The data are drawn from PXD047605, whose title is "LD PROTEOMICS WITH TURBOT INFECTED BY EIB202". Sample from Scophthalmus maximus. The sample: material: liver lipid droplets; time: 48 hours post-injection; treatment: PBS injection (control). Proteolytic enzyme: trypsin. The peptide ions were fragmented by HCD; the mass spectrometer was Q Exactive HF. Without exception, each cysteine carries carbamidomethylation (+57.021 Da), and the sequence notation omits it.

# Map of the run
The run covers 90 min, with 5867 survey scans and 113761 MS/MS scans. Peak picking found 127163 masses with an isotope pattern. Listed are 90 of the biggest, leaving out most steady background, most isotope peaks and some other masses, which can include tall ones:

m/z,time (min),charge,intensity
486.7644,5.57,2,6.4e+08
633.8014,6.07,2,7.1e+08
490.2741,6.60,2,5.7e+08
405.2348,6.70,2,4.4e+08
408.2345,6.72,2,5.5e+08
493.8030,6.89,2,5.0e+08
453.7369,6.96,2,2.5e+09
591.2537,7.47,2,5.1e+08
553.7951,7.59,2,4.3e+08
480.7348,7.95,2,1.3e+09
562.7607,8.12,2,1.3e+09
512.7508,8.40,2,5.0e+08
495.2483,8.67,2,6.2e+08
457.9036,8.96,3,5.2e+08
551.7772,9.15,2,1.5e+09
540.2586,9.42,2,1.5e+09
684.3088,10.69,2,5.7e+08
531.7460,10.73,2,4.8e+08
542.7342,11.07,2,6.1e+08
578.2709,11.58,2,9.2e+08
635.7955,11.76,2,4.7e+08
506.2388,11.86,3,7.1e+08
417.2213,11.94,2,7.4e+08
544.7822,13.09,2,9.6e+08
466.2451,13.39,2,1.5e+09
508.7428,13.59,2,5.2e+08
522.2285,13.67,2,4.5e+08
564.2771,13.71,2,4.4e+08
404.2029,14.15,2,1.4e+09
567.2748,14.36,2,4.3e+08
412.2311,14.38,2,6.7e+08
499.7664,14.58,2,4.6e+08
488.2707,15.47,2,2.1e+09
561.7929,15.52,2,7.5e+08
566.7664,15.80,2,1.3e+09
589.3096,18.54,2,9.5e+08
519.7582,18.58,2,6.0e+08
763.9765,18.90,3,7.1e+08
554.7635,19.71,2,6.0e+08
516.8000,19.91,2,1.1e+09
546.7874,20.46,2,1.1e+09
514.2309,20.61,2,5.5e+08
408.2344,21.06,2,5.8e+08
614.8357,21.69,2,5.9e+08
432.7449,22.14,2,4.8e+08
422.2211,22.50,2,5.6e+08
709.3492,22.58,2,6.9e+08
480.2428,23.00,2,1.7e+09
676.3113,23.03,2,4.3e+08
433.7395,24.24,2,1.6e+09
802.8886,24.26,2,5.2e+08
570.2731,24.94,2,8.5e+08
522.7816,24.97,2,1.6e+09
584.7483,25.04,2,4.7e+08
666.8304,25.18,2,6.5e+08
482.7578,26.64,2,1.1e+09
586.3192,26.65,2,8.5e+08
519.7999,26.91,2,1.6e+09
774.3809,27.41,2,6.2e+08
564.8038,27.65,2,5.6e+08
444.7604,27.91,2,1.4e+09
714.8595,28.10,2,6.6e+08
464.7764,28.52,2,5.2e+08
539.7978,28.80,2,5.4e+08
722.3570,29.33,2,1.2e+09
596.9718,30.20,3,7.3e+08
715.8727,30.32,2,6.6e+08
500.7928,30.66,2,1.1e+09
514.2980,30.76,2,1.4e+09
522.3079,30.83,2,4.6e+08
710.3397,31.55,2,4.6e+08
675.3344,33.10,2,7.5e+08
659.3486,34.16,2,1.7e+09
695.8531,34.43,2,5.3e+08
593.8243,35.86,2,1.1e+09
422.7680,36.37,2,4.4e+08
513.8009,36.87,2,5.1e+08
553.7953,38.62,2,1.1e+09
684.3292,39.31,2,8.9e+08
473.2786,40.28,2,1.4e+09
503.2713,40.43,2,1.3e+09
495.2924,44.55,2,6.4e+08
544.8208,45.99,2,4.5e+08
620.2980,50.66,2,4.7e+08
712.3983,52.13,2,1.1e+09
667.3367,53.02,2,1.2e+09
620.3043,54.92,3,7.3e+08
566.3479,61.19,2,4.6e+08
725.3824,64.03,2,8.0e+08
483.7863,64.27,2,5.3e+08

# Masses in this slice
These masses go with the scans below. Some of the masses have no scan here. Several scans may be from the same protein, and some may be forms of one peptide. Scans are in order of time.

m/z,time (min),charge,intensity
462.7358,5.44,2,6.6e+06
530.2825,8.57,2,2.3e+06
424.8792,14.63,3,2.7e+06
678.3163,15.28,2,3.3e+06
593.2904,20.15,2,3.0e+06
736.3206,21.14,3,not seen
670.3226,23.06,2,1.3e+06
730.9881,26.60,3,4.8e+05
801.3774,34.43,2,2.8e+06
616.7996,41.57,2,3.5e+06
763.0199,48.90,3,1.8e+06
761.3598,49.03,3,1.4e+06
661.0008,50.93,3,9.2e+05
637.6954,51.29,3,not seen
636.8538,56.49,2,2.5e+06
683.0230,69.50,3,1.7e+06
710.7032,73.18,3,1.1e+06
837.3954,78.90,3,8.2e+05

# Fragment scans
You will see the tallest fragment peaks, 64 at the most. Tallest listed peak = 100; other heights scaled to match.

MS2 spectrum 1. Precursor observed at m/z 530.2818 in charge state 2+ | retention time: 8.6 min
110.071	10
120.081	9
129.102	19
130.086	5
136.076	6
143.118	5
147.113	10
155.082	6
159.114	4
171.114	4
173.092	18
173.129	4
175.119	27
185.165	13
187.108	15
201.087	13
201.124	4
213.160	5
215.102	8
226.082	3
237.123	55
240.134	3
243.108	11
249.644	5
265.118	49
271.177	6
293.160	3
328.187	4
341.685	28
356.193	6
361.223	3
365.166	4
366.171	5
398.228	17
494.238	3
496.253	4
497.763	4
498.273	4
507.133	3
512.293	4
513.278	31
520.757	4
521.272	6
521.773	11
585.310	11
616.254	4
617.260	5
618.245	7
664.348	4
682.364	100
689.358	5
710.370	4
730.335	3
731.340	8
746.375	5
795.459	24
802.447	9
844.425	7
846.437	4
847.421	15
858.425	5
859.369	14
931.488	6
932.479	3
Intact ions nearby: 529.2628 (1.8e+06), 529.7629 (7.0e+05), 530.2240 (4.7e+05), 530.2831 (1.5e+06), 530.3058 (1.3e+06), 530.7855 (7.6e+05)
Match: TYLPSHVSR
Reliability: 99%
Peak identities: {"imm H": 110.07, "imm Y": 136.08, "VS-CO internal": 159.11, "y1": 175.12, "VS internal": 187.11, "a2": 237.12, "y4++": 249.64, "b2": 265.12, "y5++": 293.16, "y6++": 341.69, "y3": 361.22, "y7++": 398.23, "y4": 498.27, "precursor-NH3++": 521.77, "y5": 585.31, "y6-H2O": 664.35, "y6": 682.36}

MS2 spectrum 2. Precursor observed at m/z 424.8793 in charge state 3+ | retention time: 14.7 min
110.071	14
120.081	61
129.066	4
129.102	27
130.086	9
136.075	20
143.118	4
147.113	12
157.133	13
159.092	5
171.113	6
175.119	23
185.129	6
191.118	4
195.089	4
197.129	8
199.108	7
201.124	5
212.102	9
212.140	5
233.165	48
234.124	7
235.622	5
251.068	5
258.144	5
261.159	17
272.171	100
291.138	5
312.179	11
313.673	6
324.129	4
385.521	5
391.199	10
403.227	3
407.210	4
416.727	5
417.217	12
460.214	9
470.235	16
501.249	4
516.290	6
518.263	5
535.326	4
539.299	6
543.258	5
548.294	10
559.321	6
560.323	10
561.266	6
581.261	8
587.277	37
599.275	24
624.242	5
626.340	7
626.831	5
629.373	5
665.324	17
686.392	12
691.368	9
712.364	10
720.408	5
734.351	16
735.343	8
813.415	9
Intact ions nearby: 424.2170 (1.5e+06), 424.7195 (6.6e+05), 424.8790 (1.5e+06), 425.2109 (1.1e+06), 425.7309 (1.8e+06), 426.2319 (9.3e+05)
Match: TPNFTLEGHEK
Reliability: 99%
Peak identities: {"imm H": 110.07, "imm F": 120.08, "y1-H2O": 129.10, "y1-NH3": 130.09, "y1": 147.11, "a2": 171.11, "b2": 199.11, "y4++": 235.62, "y2-H2O": 258.14, "y5-H2O++": 291.14, "EGH internal": 324.13, "y7++": 407.21, "b4": 460.21, "y4": 470.24, "b5-H2O": 543.26, "b5": 561.27, "y5-H2O": 581.26, "y5": 599.28, "y6": 712.36, "y7": 813.42}

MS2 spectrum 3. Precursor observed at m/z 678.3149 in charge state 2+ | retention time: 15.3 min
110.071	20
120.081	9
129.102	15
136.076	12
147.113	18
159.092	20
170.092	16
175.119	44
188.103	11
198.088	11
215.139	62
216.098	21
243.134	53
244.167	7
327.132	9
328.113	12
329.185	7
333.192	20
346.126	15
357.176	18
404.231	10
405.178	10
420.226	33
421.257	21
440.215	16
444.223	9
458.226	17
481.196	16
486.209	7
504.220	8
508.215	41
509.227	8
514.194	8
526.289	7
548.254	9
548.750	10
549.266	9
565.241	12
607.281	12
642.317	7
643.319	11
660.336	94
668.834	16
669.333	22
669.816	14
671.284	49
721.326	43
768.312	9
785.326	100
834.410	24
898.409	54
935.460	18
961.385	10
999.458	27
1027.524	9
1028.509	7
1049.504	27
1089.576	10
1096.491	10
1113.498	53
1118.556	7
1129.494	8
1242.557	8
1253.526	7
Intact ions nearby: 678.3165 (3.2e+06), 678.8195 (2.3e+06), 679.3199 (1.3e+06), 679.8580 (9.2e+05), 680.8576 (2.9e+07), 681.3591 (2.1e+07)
Match: LENTLNYGM[+15.9949]ER
Reliability: 99%
Peak identities: {"imm Y": 136.08, "y1": 175.12, "NT-CO internal": 188.10, "NT-H2O internal": 198.09, "a2": 215.14, "NT internal": 216.10, "b2": 243.13, "a3": 329.19, "b3": 357.18, "b4-H2O": 440.22, "y4-CH4SO": 444.22, "b4": 458.23, "y4": 508.22, "y9-H2O++": 548.25, "y5-CH4SO": 607.28, "y5": 671.28, "y6-CH4SO": 721.33, "y6": 785.33, "y7-CH4SO": 834.41, "y7": 898.41, "y8-CH4SO": 935.46, "y8": 999.46, "y9-CH4SO": 1049.50, "y9": 1113.50}

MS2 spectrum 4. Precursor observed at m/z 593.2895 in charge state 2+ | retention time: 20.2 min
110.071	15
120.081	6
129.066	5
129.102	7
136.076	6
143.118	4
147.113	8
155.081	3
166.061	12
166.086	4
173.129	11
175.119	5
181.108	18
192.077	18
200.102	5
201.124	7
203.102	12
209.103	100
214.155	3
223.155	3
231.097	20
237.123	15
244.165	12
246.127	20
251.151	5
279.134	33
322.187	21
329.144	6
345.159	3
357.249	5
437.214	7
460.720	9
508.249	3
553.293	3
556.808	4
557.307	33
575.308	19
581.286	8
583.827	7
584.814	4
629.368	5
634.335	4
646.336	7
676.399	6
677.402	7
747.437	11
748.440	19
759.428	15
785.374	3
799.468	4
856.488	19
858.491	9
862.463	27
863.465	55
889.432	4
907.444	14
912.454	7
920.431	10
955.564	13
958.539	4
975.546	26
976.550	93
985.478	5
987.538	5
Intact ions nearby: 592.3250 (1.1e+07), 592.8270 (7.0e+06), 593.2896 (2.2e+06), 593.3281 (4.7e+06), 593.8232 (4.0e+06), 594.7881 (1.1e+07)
Match: CIAVHPTQPY
Reliability: 65%
Next best: another sequence or form, 35%
Peak identities: {"imm H": 110.07, "imm Y": 136.08, "a2": 246.13, "y2": 279.13, "b3": 345.16, "a5": 553.29, "b5": 581.29, "b8-H2O": 889.43, "b8": 907.44, "y8": 912.45}

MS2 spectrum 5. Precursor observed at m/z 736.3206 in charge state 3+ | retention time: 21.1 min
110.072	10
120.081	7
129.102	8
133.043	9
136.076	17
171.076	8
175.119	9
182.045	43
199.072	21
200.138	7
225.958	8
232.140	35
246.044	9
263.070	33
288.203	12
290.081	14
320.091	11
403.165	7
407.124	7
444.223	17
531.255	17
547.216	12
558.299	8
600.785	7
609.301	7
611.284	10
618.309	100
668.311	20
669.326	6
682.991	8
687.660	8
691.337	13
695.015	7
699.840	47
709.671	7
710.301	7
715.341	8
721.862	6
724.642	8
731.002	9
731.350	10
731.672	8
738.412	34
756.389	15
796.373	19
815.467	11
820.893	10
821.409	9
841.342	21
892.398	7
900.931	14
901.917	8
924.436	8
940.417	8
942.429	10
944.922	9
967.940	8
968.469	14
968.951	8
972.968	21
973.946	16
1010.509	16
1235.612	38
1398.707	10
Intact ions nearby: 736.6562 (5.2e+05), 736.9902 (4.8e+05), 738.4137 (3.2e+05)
Match: DM[+15.9949]GSCEIYPQTIQHSPN[+0.9840]GR
Reliability: 99%
Peak identities: {"imm H": 110.07, "imm C(cam)": 133.04, "imm Y": 136.08, "y1": 175.12, "b2-CH4SO": 199.07, "y2": 232.14, "b2": 263.07, "CE internal": 290.08, "b3": 320.09, "CEI internal": 403.17, "b4": 407.12, "y4": 444.22, "y5": 531.26, "y11-H2O++": 609.30, "y11++": 618.31, "y6": 668.31, "y12-NH3++": 691.34, "y12++": 699.84, "y13++": 756.39, "y7": 796.37, "y14++": 820.89, "y15-NH3++": 892.40, "y15++": 900.93, "y9": 1010.51, "y11": 1235.61}

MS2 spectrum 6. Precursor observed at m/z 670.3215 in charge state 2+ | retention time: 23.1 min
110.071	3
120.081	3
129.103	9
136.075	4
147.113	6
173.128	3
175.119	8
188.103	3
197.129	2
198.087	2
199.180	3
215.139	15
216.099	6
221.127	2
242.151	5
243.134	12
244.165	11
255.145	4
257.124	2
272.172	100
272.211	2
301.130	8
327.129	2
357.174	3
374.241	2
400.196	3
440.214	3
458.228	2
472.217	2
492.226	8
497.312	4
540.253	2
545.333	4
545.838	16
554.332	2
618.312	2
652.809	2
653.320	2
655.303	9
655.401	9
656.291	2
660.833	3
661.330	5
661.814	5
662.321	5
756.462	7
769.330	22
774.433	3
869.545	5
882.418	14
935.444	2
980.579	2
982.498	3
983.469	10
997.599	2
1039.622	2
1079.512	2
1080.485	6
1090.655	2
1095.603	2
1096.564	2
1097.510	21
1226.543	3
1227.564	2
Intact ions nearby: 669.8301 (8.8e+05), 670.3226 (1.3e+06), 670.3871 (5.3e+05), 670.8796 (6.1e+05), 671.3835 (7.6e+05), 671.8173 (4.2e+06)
Relative to scan 3, the neutral mass is about 15.99 Da lighter. The peaks in common include that scan's b2, b3, b4 and y1. Moved by the same mass: that scan's y4 to 492.23, y6 to 769.33, y7 to 882.42, y8 to 983.47, y9 to 1097.51.
Match: LENTLNYGMER
Reliability: 99%
Peak identities: {"imm Y": 136.08, "y1": 175.12, "a2": 215.14, "b2": 243.13, "b3": 357.17, "b4-H2O": 440.21, "b4": 458.23, "y4": 492.23, "y9-H2O++": 540.25, "precursor-NH3++": 661.81, "precursor-NH3++ 13C": 662.32, "y6": 769.33, "y7": 882.42, "y8": 983.47, "y9-H2O": 1079.51, "y9-NH3": 1080.49, "y9": 1097.51, "y10": 1226.54}

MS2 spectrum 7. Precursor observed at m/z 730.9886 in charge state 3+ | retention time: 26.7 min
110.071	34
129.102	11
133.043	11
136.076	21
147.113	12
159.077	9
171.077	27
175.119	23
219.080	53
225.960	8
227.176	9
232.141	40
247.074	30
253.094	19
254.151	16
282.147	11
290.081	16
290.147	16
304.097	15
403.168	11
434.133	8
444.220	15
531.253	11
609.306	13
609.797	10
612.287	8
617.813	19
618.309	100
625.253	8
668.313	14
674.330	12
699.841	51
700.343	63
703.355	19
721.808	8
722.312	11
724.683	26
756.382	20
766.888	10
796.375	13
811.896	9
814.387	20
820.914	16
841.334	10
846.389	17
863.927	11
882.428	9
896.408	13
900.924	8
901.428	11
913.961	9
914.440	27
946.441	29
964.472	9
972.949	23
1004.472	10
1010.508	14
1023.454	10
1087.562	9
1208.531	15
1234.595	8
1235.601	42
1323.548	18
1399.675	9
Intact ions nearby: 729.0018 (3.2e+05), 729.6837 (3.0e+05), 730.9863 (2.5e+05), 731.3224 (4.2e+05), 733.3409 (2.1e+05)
Compared with scan 5, the neutral mass is about 16.00 Da lighter. Shared peaks include scan 5's y6, y7, y9, y11, y11++, y12++, y13++ and y15++. Shifted by that mass: that scan's b2 to 247.07, b3 to 304.10.
Match: DMGSCEIYPQTIQHSPN[+0.9840]GR
Reliability: 99%
Peak identities: {"imm H": 110.07, "imm C(cam)": 133.04, "imm Y": 136.08, "y1": 175.12, "a2": 219.08, "y2": 232.14, "b2": 247.07, "CE internal": 290.08, "b3": 304.10, "CEI internal": 403.17, "GSCE internal": 434.13, "y4": 444.22, "y5": 531.25, "y11-H2O++": 609.31, "y11-NH3++": 609.80, "y11++": 618.31, "y6": 668.31, "y12++": 699.84, "y12++ 13C": 700.34, "y13++": 756.38, "y7": 796.38, "y14-H2O++": 811.90, "y14++": 820.91, "y15++": 900.92, "y15++ 13C": 901.43, "y17++": 972.95, "y9": 1010.51, "y11": 1235.60}

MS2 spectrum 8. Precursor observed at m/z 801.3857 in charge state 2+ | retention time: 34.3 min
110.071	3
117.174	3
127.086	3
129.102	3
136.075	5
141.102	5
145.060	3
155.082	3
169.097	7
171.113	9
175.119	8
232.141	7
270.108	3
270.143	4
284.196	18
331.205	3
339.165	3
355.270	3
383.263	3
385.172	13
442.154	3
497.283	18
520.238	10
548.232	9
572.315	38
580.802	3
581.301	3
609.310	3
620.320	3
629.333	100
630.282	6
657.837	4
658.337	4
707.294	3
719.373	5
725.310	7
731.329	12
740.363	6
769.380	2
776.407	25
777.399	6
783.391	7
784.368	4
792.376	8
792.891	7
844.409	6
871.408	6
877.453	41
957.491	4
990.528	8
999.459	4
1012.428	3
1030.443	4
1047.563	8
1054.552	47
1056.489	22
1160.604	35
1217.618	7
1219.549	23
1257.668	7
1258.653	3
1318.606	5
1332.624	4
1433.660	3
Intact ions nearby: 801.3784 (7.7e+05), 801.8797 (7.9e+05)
Match: PATDYPLITPNEDR
Reliability: 90%
Peak identities: {"imm Y": 136.08, "a2": 141.10, "b2": 169.10, "y1": 175.12, "b3": 270.14, "b4": 385.17, "a5": 520.24, "b5": 548.23, "y10++": 609.31, "y5": 630.28, "y6": 731.33, "b7-H2O": 740.36, "precursor-H2O++": 792.38, "y7": 844.41, "y8": 957.49, "y9": 1054.55, "y10": 1217.62, "y11": 1332.62}

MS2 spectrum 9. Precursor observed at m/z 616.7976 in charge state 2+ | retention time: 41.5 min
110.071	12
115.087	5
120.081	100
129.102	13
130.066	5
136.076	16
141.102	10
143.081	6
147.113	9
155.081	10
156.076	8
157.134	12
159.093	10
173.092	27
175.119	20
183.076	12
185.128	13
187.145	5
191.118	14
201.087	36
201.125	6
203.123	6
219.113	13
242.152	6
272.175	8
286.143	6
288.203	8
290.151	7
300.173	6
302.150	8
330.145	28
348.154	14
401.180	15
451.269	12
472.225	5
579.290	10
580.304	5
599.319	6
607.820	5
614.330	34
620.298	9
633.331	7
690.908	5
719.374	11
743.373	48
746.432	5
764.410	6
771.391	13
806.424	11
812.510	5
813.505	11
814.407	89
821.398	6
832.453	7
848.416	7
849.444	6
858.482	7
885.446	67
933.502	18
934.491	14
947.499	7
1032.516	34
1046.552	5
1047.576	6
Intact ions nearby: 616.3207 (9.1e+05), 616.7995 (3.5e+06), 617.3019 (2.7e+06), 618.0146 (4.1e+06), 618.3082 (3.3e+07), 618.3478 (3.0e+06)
Match: EAFAAEYYLR
Reliability: 90%
Peak identities: {"AA-CO internal": 115.09, "imm F": 120.08, "imm Y": 136.08, "AA internal": 143.08, "a2": 173.09, "y1": 175.12, "b2-H2O": 183.08, "AF-CO internal": 191.12, "b2": 201.09, "AF internal": 219.11, "y2": 288.20, "AFA internal": 290.15, "b3-H2O": 330.15, "b3": 348.15, "b4-H2O": 401.18, "y3": 451.27, "y4": 614.33, "y5": 743.37, "y6": 814.41, "y7": 885.45, "y8": 1032.52}

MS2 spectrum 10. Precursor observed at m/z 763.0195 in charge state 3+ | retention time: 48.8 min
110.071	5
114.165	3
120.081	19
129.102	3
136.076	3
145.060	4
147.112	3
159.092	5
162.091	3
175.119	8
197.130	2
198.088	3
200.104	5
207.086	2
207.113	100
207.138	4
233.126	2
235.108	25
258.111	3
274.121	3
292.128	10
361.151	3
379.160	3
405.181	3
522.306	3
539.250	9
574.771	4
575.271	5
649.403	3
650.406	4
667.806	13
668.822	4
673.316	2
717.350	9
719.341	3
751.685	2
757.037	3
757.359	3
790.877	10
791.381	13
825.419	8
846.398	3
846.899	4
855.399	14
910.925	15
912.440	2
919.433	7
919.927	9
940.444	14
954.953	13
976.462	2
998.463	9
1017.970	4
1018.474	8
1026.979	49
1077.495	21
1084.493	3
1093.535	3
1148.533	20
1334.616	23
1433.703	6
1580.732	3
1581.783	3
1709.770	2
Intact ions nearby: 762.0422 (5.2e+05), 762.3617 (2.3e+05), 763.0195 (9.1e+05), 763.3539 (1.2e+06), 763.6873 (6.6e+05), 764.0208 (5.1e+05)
Match: SFGSAQEFVWAHDSSEYAIR
Reliability: 99%
Peak identities: {"imm H": 110.07, "imm F": 120.08, "imm Y": 136.08, "GS internal": 145.06, "imm W": 159.09, "y1": 175.12, "AQ internal": 200.10, "a2": 207.11, "b2": 235.11, "QE internal": 258.11, "b3-H2O": 274.12, "b3": 292.13, "b4-H2O": 361.15, "b4": 379.16, "y4": 522.31, "y9++": 539.25, "y10++": 574.77, "y10++ 13C": 575.27, "y11++": 667.81, "y12++": 717.35, "y13++": 790.88, "y13++ 13C": 791.38, "y7": 825.42, "y14-H2O++": 846.40, "y14-NH3++": 846.90, "y14++": 855.40, "y15-NH3++": 910.93, "y15++": 919.43, "y15++ 13C": 919.93, "y8": 940.44, "y16++": 954.95, "y17++": 998.46, "y18-H2O++": 1017.97, "y18-NH3++": 1018.47, "y18++": 1026.98, "y9": 1077.50, "y10": 1148.53, "y11": 1334.62, "y12": 1433.70, "y13": 1580.73, "y14": 1709.77}

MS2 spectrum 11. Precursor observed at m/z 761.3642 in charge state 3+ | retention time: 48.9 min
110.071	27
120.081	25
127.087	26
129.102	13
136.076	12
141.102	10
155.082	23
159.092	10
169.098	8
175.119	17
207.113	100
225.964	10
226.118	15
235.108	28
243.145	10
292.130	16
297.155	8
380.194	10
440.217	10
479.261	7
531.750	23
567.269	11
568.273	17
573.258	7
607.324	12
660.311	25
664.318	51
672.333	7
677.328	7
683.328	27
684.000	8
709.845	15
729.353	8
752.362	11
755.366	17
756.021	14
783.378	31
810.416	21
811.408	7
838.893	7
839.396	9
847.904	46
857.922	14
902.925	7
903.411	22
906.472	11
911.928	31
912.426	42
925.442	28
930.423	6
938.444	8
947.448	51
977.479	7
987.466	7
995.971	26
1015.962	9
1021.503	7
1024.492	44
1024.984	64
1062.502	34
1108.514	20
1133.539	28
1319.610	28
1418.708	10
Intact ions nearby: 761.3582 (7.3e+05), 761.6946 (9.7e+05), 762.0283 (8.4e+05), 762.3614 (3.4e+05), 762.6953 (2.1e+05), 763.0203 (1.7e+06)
Match: SFGPAQEFVWAHDSSQYAVR
Reliability: 90%
Peak identities: {"imm H": 110.07, "imm F": 120.08, "GP-CO internal": 127.09, "imm Y": 136.08, "PA-CO internal": 141.10, "GP internal": 155.08, "imm W": 159.09, "PA internal": 169.10, "y1": 175.12, "a2": 207.11, "GPA internal": 226.12, "b2": 235.11, "b3": 292.13, "PAQ internal": 297.16, "y9++": 531.75, "y10++": 567.27, "y11++": 660.31, "y17+++": 664.32, "PAQEFV internal": 672.33, "y18+++": 683.33, "y12++": 709.85, "precursor-H2O+++": 755.37, "y13++": 783.38, "y7": 810.42, "y14-H2O++": 838.89, "y14-NH3++": 839.40, "y14++": 847.90, "y15-H2O++": 902.93, "y15-NH3++": 903.41, "y15++": 911.93, "y15++ 13C": 912.43, "y8": 925.44, "y16-H2O++": 938.44, "y16++": 947.45, "y17-NH3++": 987.47, "y17++": 995.97, "y18-NH3++": 1015.96, "y18++": 1024.49, "y9": 1062.50, "y10": 1133.54, "y11": 1319.61, "y12": 1418.71}

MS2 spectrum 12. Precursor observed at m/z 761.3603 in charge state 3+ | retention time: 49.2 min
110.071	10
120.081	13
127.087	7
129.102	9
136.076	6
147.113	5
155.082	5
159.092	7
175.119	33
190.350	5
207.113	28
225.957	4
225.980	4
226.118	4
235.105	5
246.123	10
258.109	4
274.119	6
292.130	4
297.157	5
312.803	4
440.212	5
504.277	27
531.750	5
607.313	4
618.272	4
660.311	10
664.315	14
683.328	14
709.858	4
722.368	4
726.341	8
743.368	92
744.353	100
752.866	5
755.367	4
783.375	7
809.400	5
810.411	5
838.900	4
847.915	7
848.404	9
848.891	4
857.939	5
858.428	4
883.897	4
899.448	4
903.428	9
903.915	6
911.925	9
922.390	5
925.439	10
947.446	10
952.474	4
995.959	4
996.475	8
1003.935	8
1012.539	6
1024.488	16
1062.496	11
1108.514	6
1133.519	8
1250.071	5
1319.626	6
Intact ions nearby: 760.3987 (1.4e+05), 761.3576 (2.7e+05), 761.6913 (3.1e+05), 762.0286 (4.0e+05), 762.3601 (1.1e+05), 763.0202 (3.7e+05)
Same precursor as scan 11 and at about the same time. Shared peaks include scan 11's y13++, y14++, y15++, y16++, y17++, y17+++, y18++ and y18+++.
Match: SFGPAQEFVWAHDSSQYAVR
Reliability: 99%
Peak identities: {"imm H": 110.07, "imm F": 120.08, "imm Y": 136.08, "imm W": 159.09, "y1": 175.12, "a2": 207.11, "GPA internal": 226.12, "b2": 235.11, "b3-H2O": 274.12, "b3": 292.13, "PAQ internal": 297.16, "y9++": 531.75, "y11++": 660.31, "y17+++": 664.32, "y18+++": 683.33, "y12++": 709.86, "precursor-H2O+++": 755.37, "y13++": 783.38, "y7": 810.41, "y14-H2O++": 838.90, "y14++": 847.92, "y15-NH3++": 903.43, "y15++": 911.93, "y8": 925.44, "y16++": 947.45, "y17++": 995.96, "y18++": 1024.49, "y9": 1062.50, "y10": 1133.52, "y11": 1319.63}

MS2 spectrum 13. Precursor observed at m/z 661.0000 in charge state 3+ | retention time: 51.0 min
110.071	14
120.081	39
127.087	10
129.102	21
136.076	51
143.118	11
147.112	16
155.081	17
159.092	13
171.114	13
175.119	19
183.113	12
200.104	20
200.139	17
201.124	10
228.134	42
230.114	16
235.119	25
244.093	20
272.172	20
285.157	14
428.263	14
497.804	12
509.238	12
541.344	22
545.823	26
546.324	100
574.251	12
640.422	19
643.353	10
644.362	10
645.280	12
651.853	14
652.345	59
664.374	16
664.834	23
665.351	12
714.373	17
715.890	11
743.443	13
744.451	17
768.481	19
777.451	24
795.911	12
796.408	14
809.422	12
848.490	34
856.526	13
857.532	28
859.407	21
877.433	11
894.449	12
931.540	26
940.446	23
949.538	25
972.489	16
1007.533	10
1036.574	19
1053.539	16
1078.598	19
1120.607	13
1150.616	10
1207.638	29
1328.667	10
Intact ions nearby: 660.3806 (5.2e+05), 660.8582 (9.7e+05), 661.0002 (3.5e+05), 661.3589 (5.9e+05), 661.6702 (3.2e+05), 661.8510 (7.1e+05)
Match: LNYYVGGEIITIAHM[+15.9949]DR
Reliability: 99%
Peak identities: {"imm H": 110.07, "imm Y": 136.08, "y1": 175.12, "a2": 200.14, "b2": 228.13, "GGE internal": 244.09, "y4": 574.25, "y5": 645.28, "y12++": 664.83, "y13++": 714.37, "y14++": 795.91, "y14++ 13C": 796.41, "y7": 859.41, "y15++": 877.43, "y8": 972.49, "y10-CH4SO": 1150.62, "y11-CH4SO": 1207.64, "y12": 1328.67}

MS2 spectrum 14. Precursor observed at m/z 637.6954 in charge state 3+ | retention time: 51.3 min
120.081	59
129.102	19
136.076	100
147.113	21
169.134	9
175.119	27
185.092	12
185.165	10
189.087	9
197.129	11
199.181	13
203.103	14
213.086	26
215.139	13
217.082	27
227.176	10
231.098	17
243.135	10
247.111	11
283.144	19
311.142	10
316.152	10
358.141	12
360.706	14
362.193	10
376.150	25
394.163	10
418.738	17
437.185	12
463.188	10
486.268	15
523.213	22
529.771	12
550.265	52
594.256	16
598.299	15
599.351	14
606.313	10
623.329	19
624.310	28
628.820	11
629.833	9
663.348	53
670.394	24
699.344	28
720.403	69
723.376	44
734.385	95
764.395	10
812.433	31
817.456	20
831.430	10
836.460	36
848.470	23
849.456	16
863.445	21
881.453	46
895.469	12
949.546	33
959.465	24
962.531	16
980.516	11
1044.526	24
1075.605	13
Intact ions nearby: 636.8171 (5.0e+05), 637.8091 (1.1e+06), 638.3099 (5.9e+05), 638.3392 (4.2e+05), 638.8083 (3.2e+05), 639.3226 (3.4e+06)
Match: [+42.0106]-ARPEQVLLLEPPHELK
Reliability: 90%
Peak identities: {"y1-H2O": 129.10, "y1": 147.11, "y6++": 360.71, "b6++": 362.19, "b7++": 418.74, "b5": 624.31, "y6": 720.40, "b6": 723.38, "y7-H2O": 831.43, "b7": 836.46, "y7": 849.46, "b8": 949.55, "y8": 962.53, "y9": 1075.61}
Likely interfering peptide: ETYFAILM[+15.9949]DR/2 at m/z 637.81, with y1 175.12, b2 231.10, b3 394.16, y3 437.19, y4 550.27, y5 663.35, y6 734.39, y7 881.45, y8 1044.53

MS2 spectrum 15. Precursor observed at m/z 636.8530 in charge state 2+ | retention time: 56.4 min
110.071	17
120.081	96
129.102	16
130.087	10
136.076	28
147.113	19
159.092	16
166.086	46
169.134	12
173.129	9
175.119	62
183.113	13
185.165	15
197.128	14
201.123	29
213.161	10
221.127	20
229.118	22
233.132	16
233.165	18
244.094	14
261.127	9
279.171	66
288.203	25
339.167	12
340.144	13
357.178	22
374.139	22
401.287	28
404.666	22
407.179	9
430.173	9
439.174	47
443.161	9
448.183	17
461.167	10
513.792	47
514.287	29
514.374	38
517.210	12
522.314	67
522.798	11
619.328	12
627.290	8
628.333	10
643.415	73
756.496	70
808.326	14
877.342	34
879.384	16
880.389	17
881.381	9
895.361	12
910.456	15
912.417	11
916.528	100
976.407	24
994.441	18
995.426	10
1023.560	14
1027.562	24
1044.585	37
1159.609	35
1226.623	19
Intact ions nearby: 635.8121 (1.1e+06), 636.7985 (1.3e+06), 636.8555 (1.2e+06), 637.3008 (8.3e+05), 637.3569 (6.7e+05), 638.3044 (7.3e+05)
Match: LDQCLELLIR
Reliability: 99%
Peak identities: {"y1": 175.12, "a2": 201.12, "b2": 229.12, "DQ internal": 244.09, "y2": 288.20, "b3-H2O": 339.17, "b3": 357.18, "y3": 401.29, "y8-H2O++": 513.79, "y8-NH3++": 514.29, "y4": 514.37, "b4": 517.21, "y8++": 522.80, "y5": 643.42, "y6": 756.50, "y7": 916.53, "y8-NH3": 1027.56, "y8": 1044.59, "y9": 1159.61}

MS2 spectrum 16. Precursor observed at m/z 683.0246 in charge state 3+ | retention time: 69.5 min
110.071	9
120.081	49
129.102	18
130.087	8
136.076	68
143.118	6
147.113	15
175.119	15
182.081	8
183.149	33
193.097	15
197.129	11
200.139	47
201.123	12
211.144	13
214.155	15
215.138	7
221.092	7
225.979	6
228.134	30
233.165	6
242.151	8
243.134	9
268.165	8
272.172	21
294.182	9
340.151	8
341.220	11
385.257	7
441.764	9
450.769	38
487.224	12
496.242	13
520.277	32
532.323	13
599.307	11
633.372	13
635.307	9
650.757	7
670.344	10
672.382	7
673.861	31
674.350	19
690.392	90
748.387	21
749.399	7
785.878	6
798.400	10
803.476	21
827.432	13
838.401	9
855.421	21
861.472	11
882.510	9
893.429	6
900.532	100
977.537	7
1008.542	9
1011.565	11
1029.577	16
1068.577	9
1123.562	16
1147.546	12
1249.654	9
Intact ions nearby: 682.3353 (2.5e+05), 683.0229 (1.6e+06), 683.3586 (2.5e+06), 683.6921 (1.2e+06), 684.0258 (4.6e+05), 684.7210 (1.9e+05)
Match: NILEEAQGYEPIGTFIPR
Reliability: 99%
Peak identities: {"imm F": 120.08, "imm Y": 136.08, "y1": 175.12, "PI-CO internal": 183.15, "GY-CO internal": 193.10, "a2": 200.14, "PI internal": 211.14, "LE-CO internal": 215.14, "GY internal": 221.09, "b2": 228.13, "LE internal": 243.13, "PIG internal": 268.17, "y2": 272.17, "b3": 341.22, "y3": 385.26, "y8-H2O++": 441.76, "y8++": 450.77, "y4": 532.32, "b5": 599.31, "y5": 633.37, "b6": 670.34, "y6-H2O": 672.38, "y6": 690.39, "b7": 798.40, "y7": 803.48, "b8-NH3": 838.40, "b8": 855.42, "y8-H2O": 882.51, "y8": 900.53, "y9-H2O": 1011.57, "y9": 1029.58, "y11": 1249.65}

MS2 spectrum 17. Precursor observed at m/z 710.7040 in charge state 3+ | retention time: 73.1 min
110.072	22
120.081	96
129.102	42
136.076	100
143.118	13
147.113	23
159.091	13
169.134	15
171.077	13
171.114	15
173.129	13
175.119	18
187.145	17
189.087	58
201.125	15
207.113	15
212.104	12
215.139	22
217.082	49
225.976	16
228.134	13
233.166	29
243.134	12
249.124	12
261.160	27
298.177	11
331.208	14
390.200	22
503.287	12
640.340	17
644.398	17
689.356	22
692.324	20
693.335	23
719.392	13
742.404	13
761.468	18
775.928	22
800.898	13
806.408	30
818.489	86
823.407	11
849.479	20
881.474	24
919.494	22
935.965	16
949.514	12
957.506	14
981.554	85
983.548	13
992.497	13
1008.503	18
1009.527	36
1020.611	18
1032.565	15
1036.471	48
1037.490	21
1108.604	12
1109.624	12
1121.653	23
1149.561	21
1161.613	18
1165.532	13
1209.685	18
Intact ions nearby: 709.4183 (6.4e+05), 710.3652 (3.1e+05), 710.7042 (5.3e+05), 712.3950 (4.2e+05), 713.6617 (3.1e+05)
Match: SFKPDFGAEGIYGGFLLGVR
Reliability: 90%
Peak identities: {"imm F": 120.08, "imm Y": 136.08, "y1": 175.12, "a2": 207.11, "y3": 331.21, "y7": 761.47, "y8": 818.49, "y9": 981.55, "b10": 1036.47, "b11": 1149.56}
Likely interfering peptide: LFELILM[+15.9949]EEIR/2 at m/z 711.39, with b2 261.16, b3 390.20, b4 503.29, y6 806.41, y7 919.49, y9 1161.61

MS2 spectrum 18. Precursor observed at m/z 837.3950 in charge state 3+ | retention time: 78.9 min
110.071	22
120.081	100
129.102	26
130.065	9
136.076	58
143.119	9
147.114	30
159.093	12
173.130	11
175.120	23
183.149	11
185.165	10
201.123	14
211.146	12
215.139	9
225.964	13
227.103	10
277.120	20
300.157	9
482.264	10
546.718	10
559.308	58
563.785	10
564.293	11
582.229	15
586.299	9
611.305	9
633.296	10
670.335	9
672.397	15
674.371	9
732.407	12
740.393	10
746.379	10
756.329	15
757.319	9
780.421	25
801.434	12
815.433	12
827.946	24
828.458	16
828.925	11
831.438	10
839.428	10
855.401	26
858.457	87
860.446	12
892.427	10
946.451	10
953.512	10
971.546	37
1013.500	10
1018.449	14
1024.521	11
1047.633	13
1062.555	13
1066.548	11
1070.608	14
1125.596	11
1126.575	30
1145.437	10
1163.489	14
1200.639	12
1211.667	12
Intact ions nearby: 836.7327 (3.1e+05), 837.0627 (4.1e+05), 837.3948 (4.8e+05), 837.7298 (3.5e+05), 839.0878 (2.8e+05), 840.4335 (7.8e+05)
Match: ENM[+15.9949]TEDGIEGAFEVLGEIPESVK with an M+1 precursor
Reliability: 90%
Peak identities: {"imm F": 120.08, "y1-H2O": 129.10, "y1": 147.11, "GIE internal": 300.16, "y5": 559.31, "y6": 672.40, "y7": 801.43, "y8": 858.46, "y9": 971.55, "y10": 1070.61, "b11-H2O": 1145.44}

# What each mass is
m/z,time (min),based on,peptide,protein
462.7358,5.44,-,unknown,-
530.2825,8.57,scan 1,TYLPSHVSR,a variant or close relative of Coatomer subunit beta' (A0A6A4TTX6)
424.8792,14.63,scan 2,TPNFTLEGHEK,a variant or close relative of Coatomer subunit beta' (A0A6A4TTX6)
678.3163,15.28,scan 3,LENTLNYGM[+15.9949]ER,a variant or close relative of Coatomer subunit beta' (A0A6A4TTX6)
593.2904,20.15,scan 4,CIAVHPTQPY (uncertain),"Coatomer subunit beta' (A0A6A4TTX6), if the peptide is right"
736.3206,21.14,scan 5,DM[+15.9949]GSCEIYPQTIQHSPN[+0.9840]GR,a variant or close relative of Coatomer subunit beta' (A0A6A4TTX6)
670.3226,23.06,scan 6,LENTLNYGMER,a variant or close relative of Coatomer subunit beta' (A0A6A4TTX6)
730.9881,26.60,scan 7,DMGSCEIYPQTIQHSPN[+0.9840]GR,a variant or close relative of Coatomer subunit beta' (A0A6A4TTX6)
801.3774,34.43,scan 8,PATDYPLITPNEDR,Coatomer subunit beta' (A0A6A4TTX6)
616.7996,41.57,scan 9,EAFAAEYYLR,Coatomer subunit beta' (A0A6A4TTX6)
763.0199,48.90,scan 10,SFGSAQEFVWAHDSSEYAIR,Coatomer subunit beta' (A0A6A4TTX6)
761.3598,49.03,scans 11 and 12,SFGPAQEFVWAHDSSQYAVR,a variant or close relative of Coatomer subunit beta' (A0A6A4TTX6)
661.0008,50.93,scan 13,LNYYVGGEIITIAHM[+15.9949]DR,a variant or close relative of Coatomer subunit beta' (A0A6A4TTX6)
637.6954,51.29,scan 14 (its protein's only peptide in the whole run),[+42.0106]-ARPEQVLLLEPPHELK,Putative vesicle-associated membrane protein-associated protein B-like (A0A2U9BFC8) (rests on one peptide)
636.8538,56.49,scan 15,LDQCLELLIR,Coatomer subunit beta' (A0A6A4TTX6)
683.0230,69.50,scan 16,NILEEAQGYEPIGTFIPR,Coatomer subunit beta' (A0A6A4TTX6)
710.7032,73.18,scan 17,SFKPDFGAEGIYGGFLLGVR,Coatomer subunit beta' (A0A6A4TTX6)
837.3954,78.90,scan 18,ENM[+15.9949]TEDGIEGAFEVLGEIPESVK with an M+1 precursor,a variant or close relative of Coatomer subunit beta' (A0A6A4TTX6)

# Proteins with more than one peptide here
- Scans 1, 2, 3, 5, 6, 7, 8, 9, 10, 11, 12, 13, 15, 16, 17 and 18: 13 peptides of Coatomer subunit beta' (F2P81_000733, A0A6A4TTX6) or of its close relatives. Scan 4 may belong here too.